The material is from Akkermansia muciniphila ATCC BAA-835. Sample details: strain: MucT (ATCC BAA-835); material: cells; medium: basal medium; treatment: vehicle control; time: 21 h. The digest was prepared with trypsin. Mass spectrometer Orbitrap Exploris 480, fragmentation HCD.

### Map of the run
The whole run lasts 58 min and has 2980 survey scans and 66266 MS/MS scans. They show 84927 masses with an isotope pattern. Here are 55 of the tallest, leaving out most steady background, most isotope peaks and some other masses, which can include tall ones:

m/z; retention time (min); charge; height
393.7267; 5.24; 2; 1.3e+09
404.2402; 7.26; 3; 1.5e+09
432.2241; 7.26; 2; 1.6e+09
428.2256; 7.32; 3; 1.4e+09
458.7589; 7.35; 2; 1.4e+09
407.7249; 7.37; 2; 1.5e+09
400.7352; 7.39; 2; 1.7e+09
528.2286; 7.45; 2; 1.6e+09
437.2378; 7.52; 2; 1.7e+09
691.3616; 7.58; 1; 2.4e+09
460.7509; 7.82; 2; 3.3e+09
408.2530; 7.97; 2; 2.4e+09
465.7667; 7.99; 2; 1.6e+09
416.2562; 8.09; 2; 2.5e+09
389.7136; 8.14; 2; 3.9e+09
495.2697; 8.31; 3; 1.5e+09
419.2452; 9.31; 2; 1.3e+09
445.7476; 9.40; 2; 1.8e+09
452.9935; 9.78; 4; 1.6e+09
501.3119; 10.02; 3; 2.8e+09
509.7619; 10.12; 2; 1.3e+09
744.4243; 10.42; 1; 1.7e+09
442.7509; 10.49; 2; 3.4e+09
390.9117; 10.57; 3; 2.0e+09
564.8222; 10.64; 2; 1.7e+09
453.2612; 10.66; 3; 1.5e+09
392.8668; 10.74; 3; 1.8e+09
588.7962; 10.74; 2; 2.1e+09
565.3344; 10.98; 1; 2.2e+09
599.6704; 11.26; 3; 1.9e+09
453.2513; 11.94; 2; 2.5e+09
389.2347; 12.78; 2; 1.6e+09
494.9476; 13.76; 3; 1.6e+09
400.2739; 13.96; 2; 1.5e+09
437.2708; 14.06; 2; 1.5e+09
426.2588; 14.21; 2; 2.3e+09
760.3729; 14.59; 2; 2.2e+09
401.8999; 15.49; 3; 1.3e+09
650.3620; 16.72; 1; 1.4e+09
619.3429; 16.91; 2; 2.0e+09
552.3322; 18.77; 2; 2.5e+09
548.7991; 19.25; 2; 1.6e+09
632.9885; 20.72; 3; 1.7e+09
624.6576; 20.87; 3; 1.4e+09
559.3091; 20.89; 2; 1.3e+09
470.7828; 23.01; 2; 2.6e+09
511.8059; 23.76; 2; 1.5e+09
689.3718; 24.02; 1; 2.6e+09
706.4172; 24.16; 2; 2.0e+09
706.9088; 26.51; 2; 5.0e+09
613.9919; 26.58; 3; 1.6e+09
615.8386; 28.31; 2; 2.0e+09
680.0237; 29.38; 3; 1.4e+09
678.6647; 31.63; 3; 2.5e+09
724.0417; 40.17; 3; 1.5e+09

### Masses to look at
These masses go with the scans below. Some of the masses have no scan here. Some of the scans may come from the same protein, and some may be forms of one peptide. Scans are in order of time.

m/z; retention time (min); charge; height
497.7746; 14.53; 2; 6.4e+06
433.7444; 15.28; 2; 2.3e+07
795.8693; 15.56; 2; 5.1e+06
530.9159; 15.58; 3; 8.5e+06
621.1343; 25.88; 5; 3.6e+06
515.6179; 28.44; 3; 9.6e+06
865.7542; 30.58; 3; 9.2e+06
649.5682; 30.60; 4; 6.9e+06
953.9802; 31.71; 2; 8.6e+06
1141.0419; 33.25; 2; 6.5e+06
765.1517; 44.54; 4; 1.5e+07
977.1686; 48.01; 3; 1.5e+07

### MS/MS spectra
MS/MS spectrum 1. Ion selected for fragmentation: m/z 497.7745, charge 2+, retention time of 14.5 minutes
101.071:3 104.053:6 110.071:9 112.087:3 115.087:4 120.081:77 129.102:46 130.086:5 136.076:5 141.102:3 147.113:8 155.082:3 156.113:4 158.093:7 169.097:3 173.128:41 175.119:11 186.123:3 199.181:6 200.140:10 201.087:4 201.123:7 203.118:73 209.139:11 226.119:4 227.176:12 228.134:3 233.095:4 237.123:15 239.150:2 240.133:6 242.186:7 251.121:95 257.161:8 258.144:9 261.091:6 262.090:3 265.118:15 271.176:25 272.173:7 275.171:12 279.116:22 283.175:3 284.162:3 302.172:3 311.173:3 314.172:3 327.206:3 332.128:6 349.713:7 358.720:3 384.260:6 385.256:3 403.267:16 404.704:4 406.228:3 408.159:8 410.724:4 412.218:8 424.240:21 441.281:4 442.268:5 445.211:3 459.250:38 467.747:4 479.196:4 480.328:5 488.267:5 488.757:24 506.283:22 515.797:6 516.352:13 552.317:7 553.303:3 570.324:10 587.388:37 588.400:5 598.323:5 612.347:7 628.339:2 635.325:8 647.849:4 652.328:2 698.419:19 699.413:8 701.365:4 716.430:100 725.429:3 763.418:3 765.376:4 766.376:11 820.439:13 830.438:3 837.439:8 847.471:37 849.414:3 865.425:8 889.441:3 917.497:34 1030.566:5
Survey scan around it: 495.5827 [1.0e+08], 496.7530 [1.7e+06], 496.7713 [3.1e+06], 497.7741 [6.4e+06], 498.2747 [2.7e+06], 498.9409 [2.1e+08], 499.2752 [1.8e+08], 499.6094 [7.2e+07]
Ranked matches: {"FMEALKQK": "confident, 99%"}
Protein: Chaperone protein HtpG (htpG, B2UP42)
Interpreted peaks:
mz,ion
101.071,immonium Q
104.053,immonium M
120.081,immonium F
129.102,y_1-H2O
130.086,y_1-NH3
147.113,y_1
201.087,int(EA)
233.095,int(ME-CO)
242.186,int(LK)
251.121,a_2
257.161,y_2-H2O
258.144,y_2-NH3
261.091,int(ME)
275.171,y_2
279.116,b_2
314.172,int(EAL)
332.128,int(MEA)
349.713,y_6-H2O(2+)
358.720,y_6(2+)
385.256,y_3-H2O
403.267,y_3
408.159,b_3
424.240,y_7(2+)
441.281,int(ALKQ)
442.268,int(EALK)
445.211,int(MEAL)
479.196,b_4
516.352,y_4
587.388,y_5
698.419,y_6-H2O
716.430,y_6
847.471,y_7

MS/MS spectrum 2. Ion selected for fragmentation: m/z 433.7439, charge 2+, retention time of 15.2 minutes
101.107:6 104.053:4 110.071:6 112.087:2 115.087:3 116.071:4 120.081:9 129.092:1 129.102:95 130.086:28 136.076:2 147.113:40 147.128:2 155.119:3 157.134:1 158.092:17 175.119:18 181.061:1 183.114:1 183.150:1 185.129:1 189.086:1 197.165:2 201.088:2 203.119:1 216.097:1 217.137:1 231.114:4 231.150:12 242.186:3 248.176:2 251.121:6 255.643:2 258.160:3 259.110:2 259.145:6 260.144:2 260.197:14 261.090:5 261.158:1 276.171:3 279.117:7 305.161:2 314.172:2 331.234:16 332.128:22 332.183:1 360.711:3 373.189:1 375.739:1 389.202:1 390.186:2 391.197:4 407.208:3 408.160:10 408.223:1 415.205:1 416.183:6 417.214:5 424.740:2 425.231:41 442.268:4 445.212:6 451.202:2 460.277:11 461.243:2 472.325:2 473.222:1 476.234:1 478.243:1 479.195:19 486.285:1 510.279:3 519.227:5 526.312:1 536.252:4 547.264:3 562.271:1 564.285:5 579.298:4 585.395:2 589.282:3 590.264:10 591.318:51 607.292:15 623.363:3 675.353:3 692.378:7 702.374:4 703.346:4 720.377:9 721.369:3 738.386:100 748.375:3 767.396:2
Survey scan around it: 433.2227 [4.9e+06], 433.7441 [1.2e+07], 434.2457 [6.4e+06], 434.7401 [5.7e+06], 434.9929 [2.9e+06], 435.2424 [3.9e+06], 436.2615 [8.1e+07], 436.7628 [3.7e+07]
Ranked matches: {"KFMEALK": "confident, 99%"}
Protein: Chaperone protein HtpG (htpG, B2UP42)
Interpreted peaks:
mz,ion
101.107,a_1
104.053,immonium M
120.081,immonium F
129.102,y_1-H2O
130.086,y_1-NH3
147.113,y_1
157.134,int(AL-CO)
185.129,int(AL)
201.088,int(EA)
242.186,y_2-H2O
248.176,a_2
251.121,int(FM-CO)
258.160,b_2-H2O
259.145,b_2-NH3
260.197,y_2
261.090,int(ME)
276.171,b_2
279.117,int(FM)
314.172,int(EAL)
331.234,y_3
332.128,int(MEA)
389.202,b_3-H2O
390.186,b_3-NH3
407.208,b_3
408.160,int(FME)
424.740,precursor-H2O(2+)
425.231,precursor-NH3(2+)
442.268,y_4-H2O
445.212,int(MEAL)
460.277,y_4
479.195,int(FMEA)
519.227,b_4-NH3
536.252,b_4
579.298,a_5
589.282,b_5-H2O
590.264,b_5-NH3
591.318,y_5
607.292,b_5
692.378,a_6
703.346,b_6-NH3
720.377,b_6
738.386,y_6

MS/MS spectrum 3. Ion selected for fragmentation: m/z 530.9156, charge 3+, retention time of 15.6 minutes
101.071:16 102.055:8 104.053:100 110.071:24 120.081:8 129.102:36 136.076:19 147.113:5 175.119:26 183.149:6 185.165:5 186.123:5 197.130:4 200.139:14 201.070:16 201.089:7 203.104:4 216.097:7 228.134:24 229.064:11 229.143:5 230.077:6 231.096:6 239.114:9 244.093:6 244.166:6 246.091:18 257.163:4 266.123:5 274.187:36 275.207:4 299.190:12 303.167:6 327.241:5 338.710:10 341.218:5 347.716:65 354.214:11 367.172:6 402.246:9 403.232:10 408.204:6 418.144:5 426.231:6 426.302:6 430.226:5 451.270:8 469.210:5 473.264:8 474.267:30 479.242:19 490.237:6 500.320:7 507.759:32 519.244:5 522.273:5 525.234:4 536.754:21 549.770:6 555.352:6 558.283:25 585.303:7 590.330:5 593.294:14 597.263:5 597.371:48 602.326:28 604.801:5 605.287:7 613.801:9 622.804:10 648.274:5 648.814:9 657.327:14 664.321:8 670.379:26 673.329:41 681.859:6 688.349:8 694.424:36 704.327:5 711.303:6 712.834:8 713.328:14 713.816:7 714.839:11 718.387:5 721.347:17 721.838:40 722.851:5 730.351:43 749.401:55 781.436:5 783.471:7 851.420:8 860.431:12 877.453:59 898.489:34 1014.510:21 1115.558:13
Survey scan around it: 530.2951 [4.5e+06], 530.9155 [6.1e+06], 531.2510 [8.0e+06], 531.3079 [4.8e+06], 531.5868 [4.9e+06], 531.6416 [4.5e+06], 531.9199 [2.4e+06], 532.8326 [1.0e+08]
Ranked matches: {"MNTETHQFQAEVR": "confident, 99%"}
Protein: Chaperone protein HtpG (htpG, B2UP42)
Interpreted peaks:
mz,ion
101.071,immonium Q
102.055,immonium E
104.053,immonium M
110.071,immonium H
120.081,immonium F
175.119,y_1
201.089,int(AE)
203.104,int(TE-CO)
216.097,int(NT)
229.064,b_2-NH3
231.096,int(TE)
239.114,int(TH)
246.091,b_2
257.163,y_2-NH3
266.123,int(HQ)
274.187,y_2
367.172,int(THQ)
403.232,y_3
430.226,y_7-H2O(2+)
474.267,y_4
507.759,y_8(2+)
549.770,y_9-NH3(2+)
558.283,y_9(2+)
585.303,y_5-NH3
602.326,y_5
613.801,y_10-H2O(2+)
622.804,y_10(2+)
664.321,y_11-H2O(2+)
673.329,y_11(2+)
721.347,y_12-H2O(2+)
721.838,y_12-NH3(2+)
730.351,y_12(2+)
749.401,y_6
860.431,y_7-NH3
877.453,y_7
1014.510,y_8
1115.558,y_9
Apparently also in the isolation window: KVVVEDLDPPAGKPK/3 at m/z 531.31, with y_1 147.113, y_2 244.166, b_3 327.241, y_5 500.320, b_5 555.352, y_6 597.371, b_6 670.379, y_7 694.424, b_8 898.489

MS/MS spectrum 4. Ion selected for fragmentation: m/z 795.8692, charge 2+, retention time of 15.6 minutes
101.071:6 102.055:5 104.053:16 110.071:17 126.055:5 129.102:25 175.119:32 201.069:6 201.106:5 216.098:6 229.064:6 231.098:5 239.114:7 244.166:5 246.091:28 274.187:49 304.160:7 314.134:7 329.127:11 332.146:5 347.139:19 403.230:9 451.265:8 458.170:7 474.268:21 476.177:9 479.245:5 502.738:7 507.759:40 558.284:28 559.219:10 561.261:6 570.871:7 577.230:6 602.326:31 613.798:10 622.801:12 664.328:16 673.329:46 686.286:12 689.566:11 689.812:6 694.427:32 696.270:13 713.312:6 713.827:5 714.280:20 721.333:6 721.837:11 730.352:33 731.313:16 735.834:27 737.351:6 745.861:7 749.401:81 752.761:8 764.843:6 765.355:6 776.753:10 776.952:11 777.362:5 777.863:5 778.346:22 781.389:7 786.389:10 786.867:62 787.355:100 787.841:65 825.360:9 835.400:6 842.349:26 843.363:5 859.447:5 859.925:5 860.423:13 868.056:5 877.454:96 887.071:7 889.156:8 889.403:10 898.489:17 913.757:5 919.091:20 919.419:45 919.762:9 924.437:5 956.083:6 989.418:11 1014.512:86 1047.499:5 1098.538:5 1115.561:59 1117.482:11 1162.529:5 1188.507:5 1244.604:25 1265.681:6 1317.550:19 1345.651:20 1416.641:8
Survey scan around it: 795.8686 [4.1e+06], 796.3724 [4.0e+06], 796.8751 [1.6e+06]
Same neutral mass as scan 3, at another charge and at about the same time. Recurring here: scan 3's y_7, y_8, y_8(2+), y_9, y_9(2+), y_10(2+), y_11(2+) and y_12(2+).
Ranked matches: {"MNTETHQFQAEVR": "confident, 99%"}
Protein: Chaperone protein HtpG (htpG, B2UP42)
Interpreted peaks:
mz,ion
101.071,immonium Q
102.055,immonium E
104.053,immonium M
110.071,immonium H
175.119,y_1
216.098,int(NT)
229.064,b_2-NH3
231.098,int(TE)
239.114,int(TH)
246.091,b_2
274.187,y_2
314.134,int(TET-H2O)
329.127,b_3-H2O
332.146,int(TET)
347.139,b_3
403.230,y_3
458.170,b_4-H2O
474.268,y_4
476.177,b_4
507.759,y_8(2+)
558.284,y_9(2+)
559.219,b_5-H2O
577.230,b_5
602.326,y_5
613.798,y_10-H2O(2+)
622.801,y_10(2+)
664.328,y_11-H2O(2+)
673.329,y_11(2+)
721.837,y_12-NH3(2+)
730.352,y_12(2+)
749.401,y_6
786.867,precursor-H2O(2+)
787.355,precursor-NH3(2+)
842.349,b_7
859.447,y_7-H2O
860.423,y_7-NH3
877.454,y_7
989.418,b_8
1014.512,y_8
1098.538,y_9-NH3
1115.561,y_9
1117.482,b_9
1188.507,b_10
1244.604,y_10
1317.550,b_11
1345.651,y_11

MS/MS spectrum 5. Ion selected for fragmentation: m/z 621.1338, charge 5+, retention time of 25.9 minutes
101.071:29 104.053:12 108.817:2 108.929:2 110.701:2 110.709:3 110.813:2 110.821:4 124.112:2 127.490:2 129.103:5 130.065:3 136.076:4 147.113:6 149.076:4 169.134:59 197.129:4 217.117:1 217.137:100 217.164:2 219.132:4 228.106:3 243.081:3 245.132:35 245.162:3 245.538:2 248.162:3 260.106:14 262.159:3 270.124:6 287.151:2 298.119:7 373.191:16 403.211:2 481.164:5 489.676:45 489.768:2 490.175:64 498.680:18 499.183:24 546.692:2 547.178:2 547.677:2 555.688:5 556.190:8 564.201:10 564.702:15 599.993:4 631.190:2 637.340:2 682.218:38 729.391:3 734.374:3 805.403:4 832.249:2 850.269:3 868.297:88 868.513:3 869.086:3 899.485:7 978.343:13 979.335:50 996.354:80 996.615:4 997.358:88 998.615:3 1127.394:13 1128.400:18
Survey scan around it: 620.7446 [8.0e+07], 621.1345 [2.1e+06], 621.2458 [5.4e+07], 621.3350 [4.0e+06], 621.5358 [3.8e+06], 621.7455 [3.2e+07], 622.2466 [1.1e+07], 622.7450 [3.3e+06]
Ranked matches: {"LKQLTDSNIYQPDKPLEITVATDKENK": "possible, 60%"}
Protein: Chaperone protein HtpG (htpG, B2UP42), if the peptide is right
Interpreted peaks:
mz,ion
101.071,immonium Q
129.103,y_1-H2O
136.076,immonium Y
147.113,y_1
403.211,y_7(2+)
599.993,y_16(3+)
729.391,y_13(2+)
734.374,y_6
805.403,y_7
899.485,y_16(2+)

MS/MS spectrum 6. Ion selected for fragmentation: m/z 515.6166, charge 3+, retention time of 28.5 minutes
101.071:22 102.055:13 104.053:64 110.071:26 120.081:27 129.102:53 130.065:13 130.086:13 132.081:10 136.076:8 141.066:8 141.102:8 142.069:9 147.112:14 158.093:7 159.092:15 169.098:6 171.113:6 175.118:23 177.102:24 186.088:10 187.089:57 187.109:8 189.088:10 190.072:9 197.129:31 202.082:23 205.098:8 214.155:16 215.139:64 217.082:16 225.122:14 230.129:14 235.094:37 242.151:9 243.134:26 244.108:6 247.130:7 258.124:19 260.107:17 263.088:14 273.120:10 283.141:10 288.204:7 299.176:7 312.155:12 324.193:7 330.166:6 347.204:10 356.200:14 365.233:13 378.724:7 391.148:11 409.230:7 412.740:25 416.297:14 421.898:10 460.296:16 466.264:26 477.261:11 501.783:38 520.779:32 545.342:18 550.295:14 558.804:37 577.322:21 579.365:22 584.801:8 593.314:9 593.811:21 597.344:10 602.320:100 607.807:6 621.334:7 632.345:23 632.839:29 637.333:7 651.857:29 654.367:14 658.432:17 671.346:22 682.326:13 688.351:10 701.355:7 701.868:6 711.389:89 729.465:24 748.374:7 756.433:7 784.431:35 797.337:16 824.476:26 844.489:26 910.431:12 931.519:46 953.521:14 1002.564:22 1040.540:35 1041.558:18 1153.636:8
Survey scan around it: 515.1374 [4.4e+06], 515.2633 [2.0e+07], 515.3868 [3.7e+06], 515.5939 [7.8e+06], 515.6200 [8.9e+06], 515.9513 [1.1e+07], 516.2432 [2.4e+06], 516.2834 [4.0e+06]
Ranked matches: {"ELVSNASDALEKLR": "confident, 99%"}
Protein: Chaperone protein HtpG (htpG, B2UP42)
Interpreted peaks:
mz,ion
102.055,a_1
158.093,y_1-NH3
175.118,y_1
215.139,a_2
225.122,b_2-H2O
243.134,b_2
273.120,int(SNA)
288.204,y_2
324.193,b_3-H2O
365.233,y_6(2+)
416.297,y_3
466.264,y_8(2+)
501.783,y_9(2+)
545.342,y_4
550.295,y_10-NH3(2+)
558.804,y_10(2+)
593.314,y_11-H2O(2+)
593.811,y_11-NH3(2+)
602.320,y_11(2+)
651.857,y_12(2+)
658.432,y_5
701.355,b_7
729.465,y_6
844.489,y_7
931.519,y_8
1002.564,y_9
Apparently also in the isolation window: MMQLSEIGGHLTAR/3 at m/z 515.26, with b_2 263.088, y_3 347.204, b_3 391.148, y_5 597.344, y_6 654.367, y_7 711.389, y_8 824.476, y_9 953.521, y_11 1153.636

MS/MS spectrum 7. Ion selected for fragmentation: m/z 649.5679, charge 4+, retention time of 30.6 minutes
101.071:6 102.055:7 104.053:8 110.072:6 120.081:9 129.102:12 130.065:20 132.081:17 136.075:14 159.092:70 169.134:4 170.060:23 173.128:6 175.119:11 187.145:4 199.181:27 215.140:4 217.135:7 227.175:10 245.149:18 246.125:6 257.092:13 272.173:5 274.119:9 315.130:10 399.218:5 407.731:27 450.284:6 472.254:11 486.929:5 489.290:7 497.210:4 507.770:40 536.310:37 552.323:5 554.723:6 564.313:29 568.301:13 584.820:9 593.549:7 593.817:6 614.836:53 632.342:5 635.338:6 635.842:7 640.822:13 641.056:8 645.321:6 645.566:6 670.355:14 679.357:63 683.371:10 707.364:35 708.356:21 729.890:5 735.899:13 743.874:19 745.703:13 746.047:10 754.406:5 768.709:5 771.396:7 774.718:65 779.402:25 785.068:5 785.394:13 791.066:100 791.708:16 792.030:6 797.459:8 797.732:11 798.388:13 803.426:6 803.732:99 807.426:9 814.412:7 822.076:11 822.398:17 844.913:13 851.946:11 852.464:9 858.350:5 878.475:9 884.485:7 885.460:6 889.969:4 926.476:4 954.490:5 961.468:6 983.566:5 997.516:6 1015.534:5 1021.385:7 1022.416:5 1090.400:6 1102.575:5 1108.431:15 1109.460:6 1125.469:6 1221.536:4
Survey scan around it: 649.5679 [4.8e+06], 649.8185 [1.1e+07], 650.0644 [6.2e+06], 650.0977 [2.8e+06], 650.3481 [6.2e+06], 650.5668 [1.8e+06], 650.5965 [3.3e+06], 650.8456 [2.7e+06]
Ranked matches: {"WSSDGREGYSIETLAEPLDRGTR": "confident, 99%"}
Protein: Chaperone protein HtpG (htpG, B2UP42)
Interpreted peaks:
mz,ion
102.055,immonium E
136.075,immonium Y
159.092,immonium W
175.119,y_1
187.145,int(TL-CO)
215.140,int(TL)
245.149,y_4(2+)
246.125,a_2
274.119,b_2
399.218,y_7-NH3(2+)
407.731,y_7(2+)
472.254,y_8(2+)
489.290,y_4
507.770,y_9(2+)
554.723,b_10-NH3(2+)
564.313,y_10(2+)
614.836,y_11(2+)
670.355,y_12-H2O(2+)
679.357,y_12(2+)
707.364,y_19(3+)
735.899,y_13(2+)
745.703,y_20(3+)
774.718,y_21(3+)
803.732,y_22(3+)
851.946,y_15-H2O(2+)
926.476,y_8-NH3
997.516,y_9-NH3
1108.431,b_10-NH3
1125.469,b_10

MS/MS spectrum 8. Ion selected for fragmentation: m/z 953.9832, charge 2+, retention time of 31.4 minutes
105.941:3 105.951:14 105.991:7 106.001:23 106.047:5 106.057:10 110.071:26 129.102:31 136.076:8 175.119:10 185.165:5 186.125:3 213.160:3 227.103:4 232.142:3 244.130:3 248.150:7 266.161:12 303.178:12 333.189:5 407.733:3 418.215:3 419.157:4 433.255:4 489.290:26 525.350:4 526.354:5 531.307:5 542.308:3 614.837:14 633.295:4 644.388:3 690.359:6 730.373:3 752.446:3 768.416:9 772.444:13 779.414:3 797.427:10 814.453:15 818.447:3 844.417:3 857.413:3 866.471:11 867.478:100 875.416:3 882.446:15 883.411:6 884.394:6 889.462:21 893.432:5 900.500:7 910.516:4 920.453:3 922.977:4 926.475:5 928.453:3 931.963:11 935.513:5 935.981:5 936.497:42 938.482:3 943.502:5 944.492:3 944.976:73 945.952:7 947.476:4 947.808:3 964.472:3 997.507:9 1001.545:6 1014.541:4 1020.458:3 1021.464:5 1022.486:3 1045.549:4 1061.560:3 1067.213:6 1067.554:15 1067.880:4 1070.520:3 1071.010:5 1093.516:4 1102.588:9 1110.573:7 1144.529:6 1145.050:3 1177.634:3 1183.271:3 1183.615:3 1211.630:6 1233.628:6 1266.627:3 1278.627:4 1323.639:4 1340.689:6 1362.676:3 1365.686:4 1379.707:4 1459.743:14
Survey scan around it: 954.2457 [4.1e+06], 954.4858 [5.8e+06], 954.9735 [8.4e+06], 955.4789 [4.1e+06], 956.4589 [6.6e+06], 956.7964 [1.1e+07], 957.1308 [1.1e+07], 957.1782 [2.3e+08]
Against scan 7, the neutral mass is about 688.29 Da lighter. Recurring here: scan 7's y_1, y_4 and y_11(2+).
Ranked matches: {"EGYSIETLAEPLDRGTR": "confident, 99%"}
Protein: Chaperone protein HtpG (htpG, B2UP42)
Interpreted peaks:
mz,ion
136.076,immonium Y
175.119,y_1
333.189,y_3
419.157,b_4-H2O
489.290,y_4
614.837,y_11(2+)
779.414,y_14(2+)
797.427,y_7-NH3
814.453,y_7
875.416,b_8-H2O
889.462,y_16(2+)
893.432,b_8
926.475,y_8-NH3
943.502,y_8
944.976,precursor-H2O(2+)
964.472,b_9
997.507,y_9-NH3
1014.541,y_9
1093.516,b_10
1110.573,y_10-NH3
1211.630,y_11-NH3
1340.689,y_12-NH3

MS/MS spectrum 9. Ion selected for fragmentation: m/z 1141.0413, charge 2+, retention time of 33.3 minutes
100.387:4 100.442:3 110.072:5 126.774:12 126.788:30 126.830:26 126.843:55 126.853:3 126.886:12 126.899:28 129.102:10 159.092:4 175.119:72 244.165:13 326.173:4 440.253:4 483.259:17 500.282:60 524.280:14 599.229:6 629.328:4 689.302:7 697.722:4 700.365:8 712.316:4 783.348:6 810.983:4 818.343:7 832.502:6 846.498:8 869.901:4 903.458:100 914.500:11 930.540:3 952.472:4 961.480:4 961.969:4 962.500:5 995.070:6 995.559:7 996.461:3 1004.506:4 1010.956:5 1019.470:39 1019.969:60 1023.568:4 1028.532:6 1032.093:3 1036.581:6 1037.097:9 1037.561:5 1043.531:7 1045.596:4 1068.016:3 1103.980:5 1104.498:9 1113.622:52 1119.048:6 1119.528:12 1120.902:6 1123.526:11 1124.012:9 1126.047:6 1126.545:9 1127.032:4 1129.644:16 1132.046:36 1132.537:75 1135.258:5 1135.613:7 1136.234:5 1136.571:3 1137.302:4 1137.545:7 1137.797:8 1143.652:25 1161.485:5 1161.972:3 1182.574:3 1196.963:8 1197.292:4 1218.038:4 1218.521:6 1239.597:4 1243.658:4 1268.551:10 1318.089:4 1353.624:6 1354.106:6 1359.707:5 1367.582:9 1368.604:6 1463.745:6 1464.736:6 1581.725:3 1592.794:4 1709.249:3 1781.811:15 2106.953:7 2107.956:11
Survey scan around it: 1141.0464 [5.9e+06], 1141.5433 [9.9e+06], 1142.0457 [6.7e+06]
Ranked matches: {"WSSDGREGYSIETLAEPLDR": "confident, 99%"}
Protein: Chaperone protein HtpG (htpG, B2UP42)
Interpreted peaks:
mz,ion
159.092,immonium W
175.119,y_1
326.173,int(PLD)
483.259,y_4-NH3
500.282,y_4
629.328,y_5
689.302,b_6
700.365,y_6
818.343,b_7
903.458,y_16(2+)
914.500,y_8
952.472,y_17-NH3(2+)
996.461,b_18(2+)
1043.531,y_9
1132.046,precursor-H2O(2+)
1132.537,precursor-NH3(2+)
1243.658,y_11
1367.582,b_12
1463.745,y_13
1464.736,y_13 iso1
1581.725,b_14
1592.794,y_14
1781.811,b_16
2106.953,b_19
2107.956,b_19 iso1

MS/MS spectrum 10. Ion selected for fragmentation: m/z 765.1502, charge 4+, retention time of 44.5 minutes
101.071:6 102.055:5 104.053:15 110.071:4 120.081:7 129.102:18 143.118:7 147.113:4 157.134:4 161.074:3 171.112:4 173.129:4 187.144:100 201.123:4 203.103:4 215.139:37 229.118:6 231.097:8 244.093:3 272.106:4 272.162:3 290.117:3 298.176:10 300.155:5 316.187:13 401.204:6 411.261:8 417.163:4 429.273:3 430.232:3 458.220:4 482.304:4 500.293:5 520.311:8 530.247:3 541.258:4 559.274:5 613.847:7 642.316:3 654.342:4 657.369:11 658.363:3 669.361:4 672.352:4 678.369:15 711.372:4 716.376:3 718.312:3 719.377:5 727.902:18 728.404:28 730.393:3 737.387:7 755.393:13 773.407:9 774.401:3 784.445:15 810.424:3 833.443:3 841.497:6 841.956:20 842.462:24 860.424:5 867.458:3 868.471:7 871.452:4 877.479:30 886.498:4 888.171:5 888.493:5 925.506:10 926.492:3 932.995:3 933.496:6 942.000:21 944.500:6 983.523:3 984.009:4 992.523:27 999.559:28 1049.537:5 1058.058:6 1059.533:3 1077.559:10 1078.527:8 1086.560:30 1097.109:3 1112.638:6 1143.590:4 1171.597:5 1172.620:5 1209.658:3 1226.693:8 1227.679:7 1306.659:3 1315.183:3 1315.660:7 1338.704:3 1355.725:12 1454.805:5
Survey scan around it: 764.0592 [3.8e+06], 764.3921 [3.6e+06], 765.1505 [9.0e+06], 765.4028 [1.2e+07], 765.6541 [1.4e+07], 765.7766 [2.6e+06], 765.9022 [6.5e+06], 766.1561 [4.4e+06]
Ranked matches: {"TITIADTGIGMTEADLVENLGTIAHSGTKK": "confident, 99%"}
Protein: Chaperone protein HtpG (htpG, B2UP42)
Interpreted peaks:
mz,ion
102.055,immonium E
104.053,immonium M
110.071,immonium H
129.102,y_1-H2O
143.118,int(GI-CO)
147.113,y_1
171.112,int(GI)
187.144,a_2
201.123,int(DL-CO)
203.103,int(TE-CO)
215.139,b_2
229.118,int(DL)
231.097,int(TE)
244.093,int(EN)
272.106,int(GMT-H2O)
272.162,int(TGI)
290.117,int(GMT)
298.176,b_3-H2O
300.155,int(IAD)
316.187,b_3
401.204,int(TIAD)
411.261,b_4-H2O
417.163,int(TEAD)
429.273,b_4
482.304,b_5-H2O
500.293,y_10(2+)
520.311,y_5
613.847,y_12(2+)
657.369,y_6
669.361,y_13-H2O(2+)
678.369,y_13(2+)
711.372,y_7-NH3
716.376,b_7
719.377,y_14-NH3(2+)
727.902,y_14(2+)
728.404,y_7
755.393,b_8-H2O
773.407,b_8
784.445,y_15(2+)
833.443,y_16-NH3(2+)
841.497,y_8
841.956,y_16(2+)
842.462,y_16(2+) iso1
868.471,b_9-H2O
877.479,y_17(2+)
886.498,b_9
925.506,b_10-H2O
932.995,y_18-H2O(2+)
933.496,y_18-NH3(2+)
942.000,y_18(2+)
983.523,y_19-H2O(2+)
984.009,y_19-NH3(2+)
992.523,y_19(2+)
999.559,y_10
1049.537,y_20-NH3(2+)
1058.058,y_20(2+)
1077.559,y_21-H2O(2+)
1086.560,y_21(2+)
1112.638,y_11
1171.597,y_23(2+)
1209.658,y_12-NH3
1226.693,y_12
1306.659,y_26-NH3(2+)
1315.183,y_26(2+)
1338.704,y_13-NH3
1355.725,y_13
1454.805,y_14

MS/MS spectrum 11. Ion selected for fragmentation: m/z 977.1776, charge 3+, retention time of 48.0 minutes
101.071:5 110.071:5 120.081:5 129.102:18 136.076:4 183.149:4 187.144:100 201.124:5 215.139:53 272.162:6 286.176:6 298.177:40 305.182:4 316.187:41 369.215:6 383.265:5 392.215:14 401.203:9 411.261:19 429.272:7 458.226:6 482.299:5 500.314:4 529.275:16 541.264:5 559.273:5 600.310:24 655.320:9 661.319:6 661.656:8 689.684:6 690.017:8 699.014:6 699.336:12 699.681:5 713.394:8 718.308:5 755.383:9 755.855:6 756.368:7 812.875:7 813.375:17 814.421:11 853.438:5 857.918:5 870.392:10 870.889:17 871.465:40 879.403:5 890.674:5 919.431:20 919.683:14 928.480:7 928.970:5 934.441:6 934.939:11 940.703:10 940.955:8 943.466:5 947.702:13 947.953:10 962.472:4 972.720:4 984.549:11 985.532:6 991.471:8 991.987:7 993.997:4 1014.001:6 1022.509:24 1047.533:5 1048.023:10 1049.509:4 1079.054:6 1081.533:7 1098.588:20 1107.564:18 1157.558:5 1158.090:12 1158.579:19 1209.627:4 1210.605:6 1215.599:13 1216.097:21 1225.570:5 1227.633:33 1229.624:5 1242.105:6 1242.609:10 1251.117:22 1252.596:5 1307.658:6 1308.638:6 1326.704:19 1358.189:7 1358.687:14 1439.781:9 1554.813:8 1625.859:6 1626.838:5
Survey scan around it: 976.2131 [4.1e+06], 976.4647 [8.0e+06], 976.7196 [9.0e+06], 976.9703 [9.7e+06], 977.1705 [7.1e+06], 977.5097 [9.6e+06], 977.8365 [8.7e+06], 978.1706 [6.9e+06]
Relative to scan 10, this peptide measures about 128.06 Da lighter. The peaks in common include that scan's b_2, b_3 and b_4. Moved by the same mass, divided by the ion's charge: that scan's y_19(2+) to 928.480 (y_18(2+) here), y_21(2+) to 1022.509 (y_20(2+) here), y_23(2+) to 1107.564 (y_22(2+) here).
Ranked matches: {"TITIADTGIGMTEADLVENLGTIAHSGTK": "probable, 90%"}
Protein: Chaperone protein HtpG (htpG, B2UP42)
Interpreted peaks:
mz,ion
110.071,immonium H
129.102,y_1-H2O
187.144,a_2
215.139,b_2
272.162,int(TGI)
286.176,int(TIA)
298.177,b_3-H2O
305.182,y_3
316.187,b_3
392.215,y_4
401.203,int(TIAD)
411.261,b_4-H2O
429.272,b_4
482.299,b_5-H2O
500.314,b_5
529.275,y_5
600.310,y_6
713.394,y_7
871.465,y_9
928.480,y_18(2+)
984.549,y_10
993.997,y_19(2+)
1014.001,y_20-NH3(2+)
1022.509,y_20(2+)
1079.054,y_21(2+)
1098.588,y_11
1107.564,y_22(2+)
1158.090,y_23(2+)
1209.627,y_12-H2O
1210.605,y_12-NH3
1215.599,y_24(2+)
1216.097,y_24(2+) iso1
1227.633,y_12
1242.105,y_25-H2O(2+)
1242.609,y_25-NH3(2+)
1251.117,y_25(2+)
1307.658,y_26(2+)
1326.704,y_13
1358.189,y_27(2+)
1358.687,y_27(2+) iso1
1439.781,y_14
1554.813,y_15
1625.859,y_16

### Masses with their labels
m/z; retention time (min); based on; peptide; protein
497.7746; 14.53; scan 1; FMEALKQK; htpG
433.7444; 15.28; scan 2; KFMEALK; htpG
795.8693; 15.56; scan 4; MNTETHQFQAEVR; htpG
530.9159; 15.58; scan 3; MNTETHQFQAEVR; htpG
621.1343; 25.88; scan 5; LKQLTDSNIYQPDKPLEITVATDKENK (uncertain); htpG, if the peptide is right
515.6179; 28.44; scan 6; ELVSNASDALEKLR; htpG
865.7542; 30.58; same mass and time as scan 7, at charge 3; WSSDGREGYSIETLAEPLDRGTR; htpG
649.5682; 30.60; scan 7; WSSDGREGYSIETLAEPLDRGTR; htpG
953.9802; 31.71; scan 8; EGYSIETLAEPLDRGTR; htpG
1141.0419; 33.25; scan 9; WSSDGREGYSIETLAEPLDR; htpG
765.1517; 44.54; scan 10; TITIADTGIGMTEADLVENLGTIAHSGTKK; htpG
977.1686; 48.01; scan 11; TITIADTGIGMTEADLVENLGTIAHSGTK; htpG

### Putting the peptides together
- Scans 1, 2, 3, 4, 6, 7, 8, 9, 10 and 11: 9 peptides of Chaperone protein HtpG (htpG, B2UP42). These scans cover residues 1-13, 33-46, 74-111 and 152-174 of its 613 residues. Scan 5 may belong here too.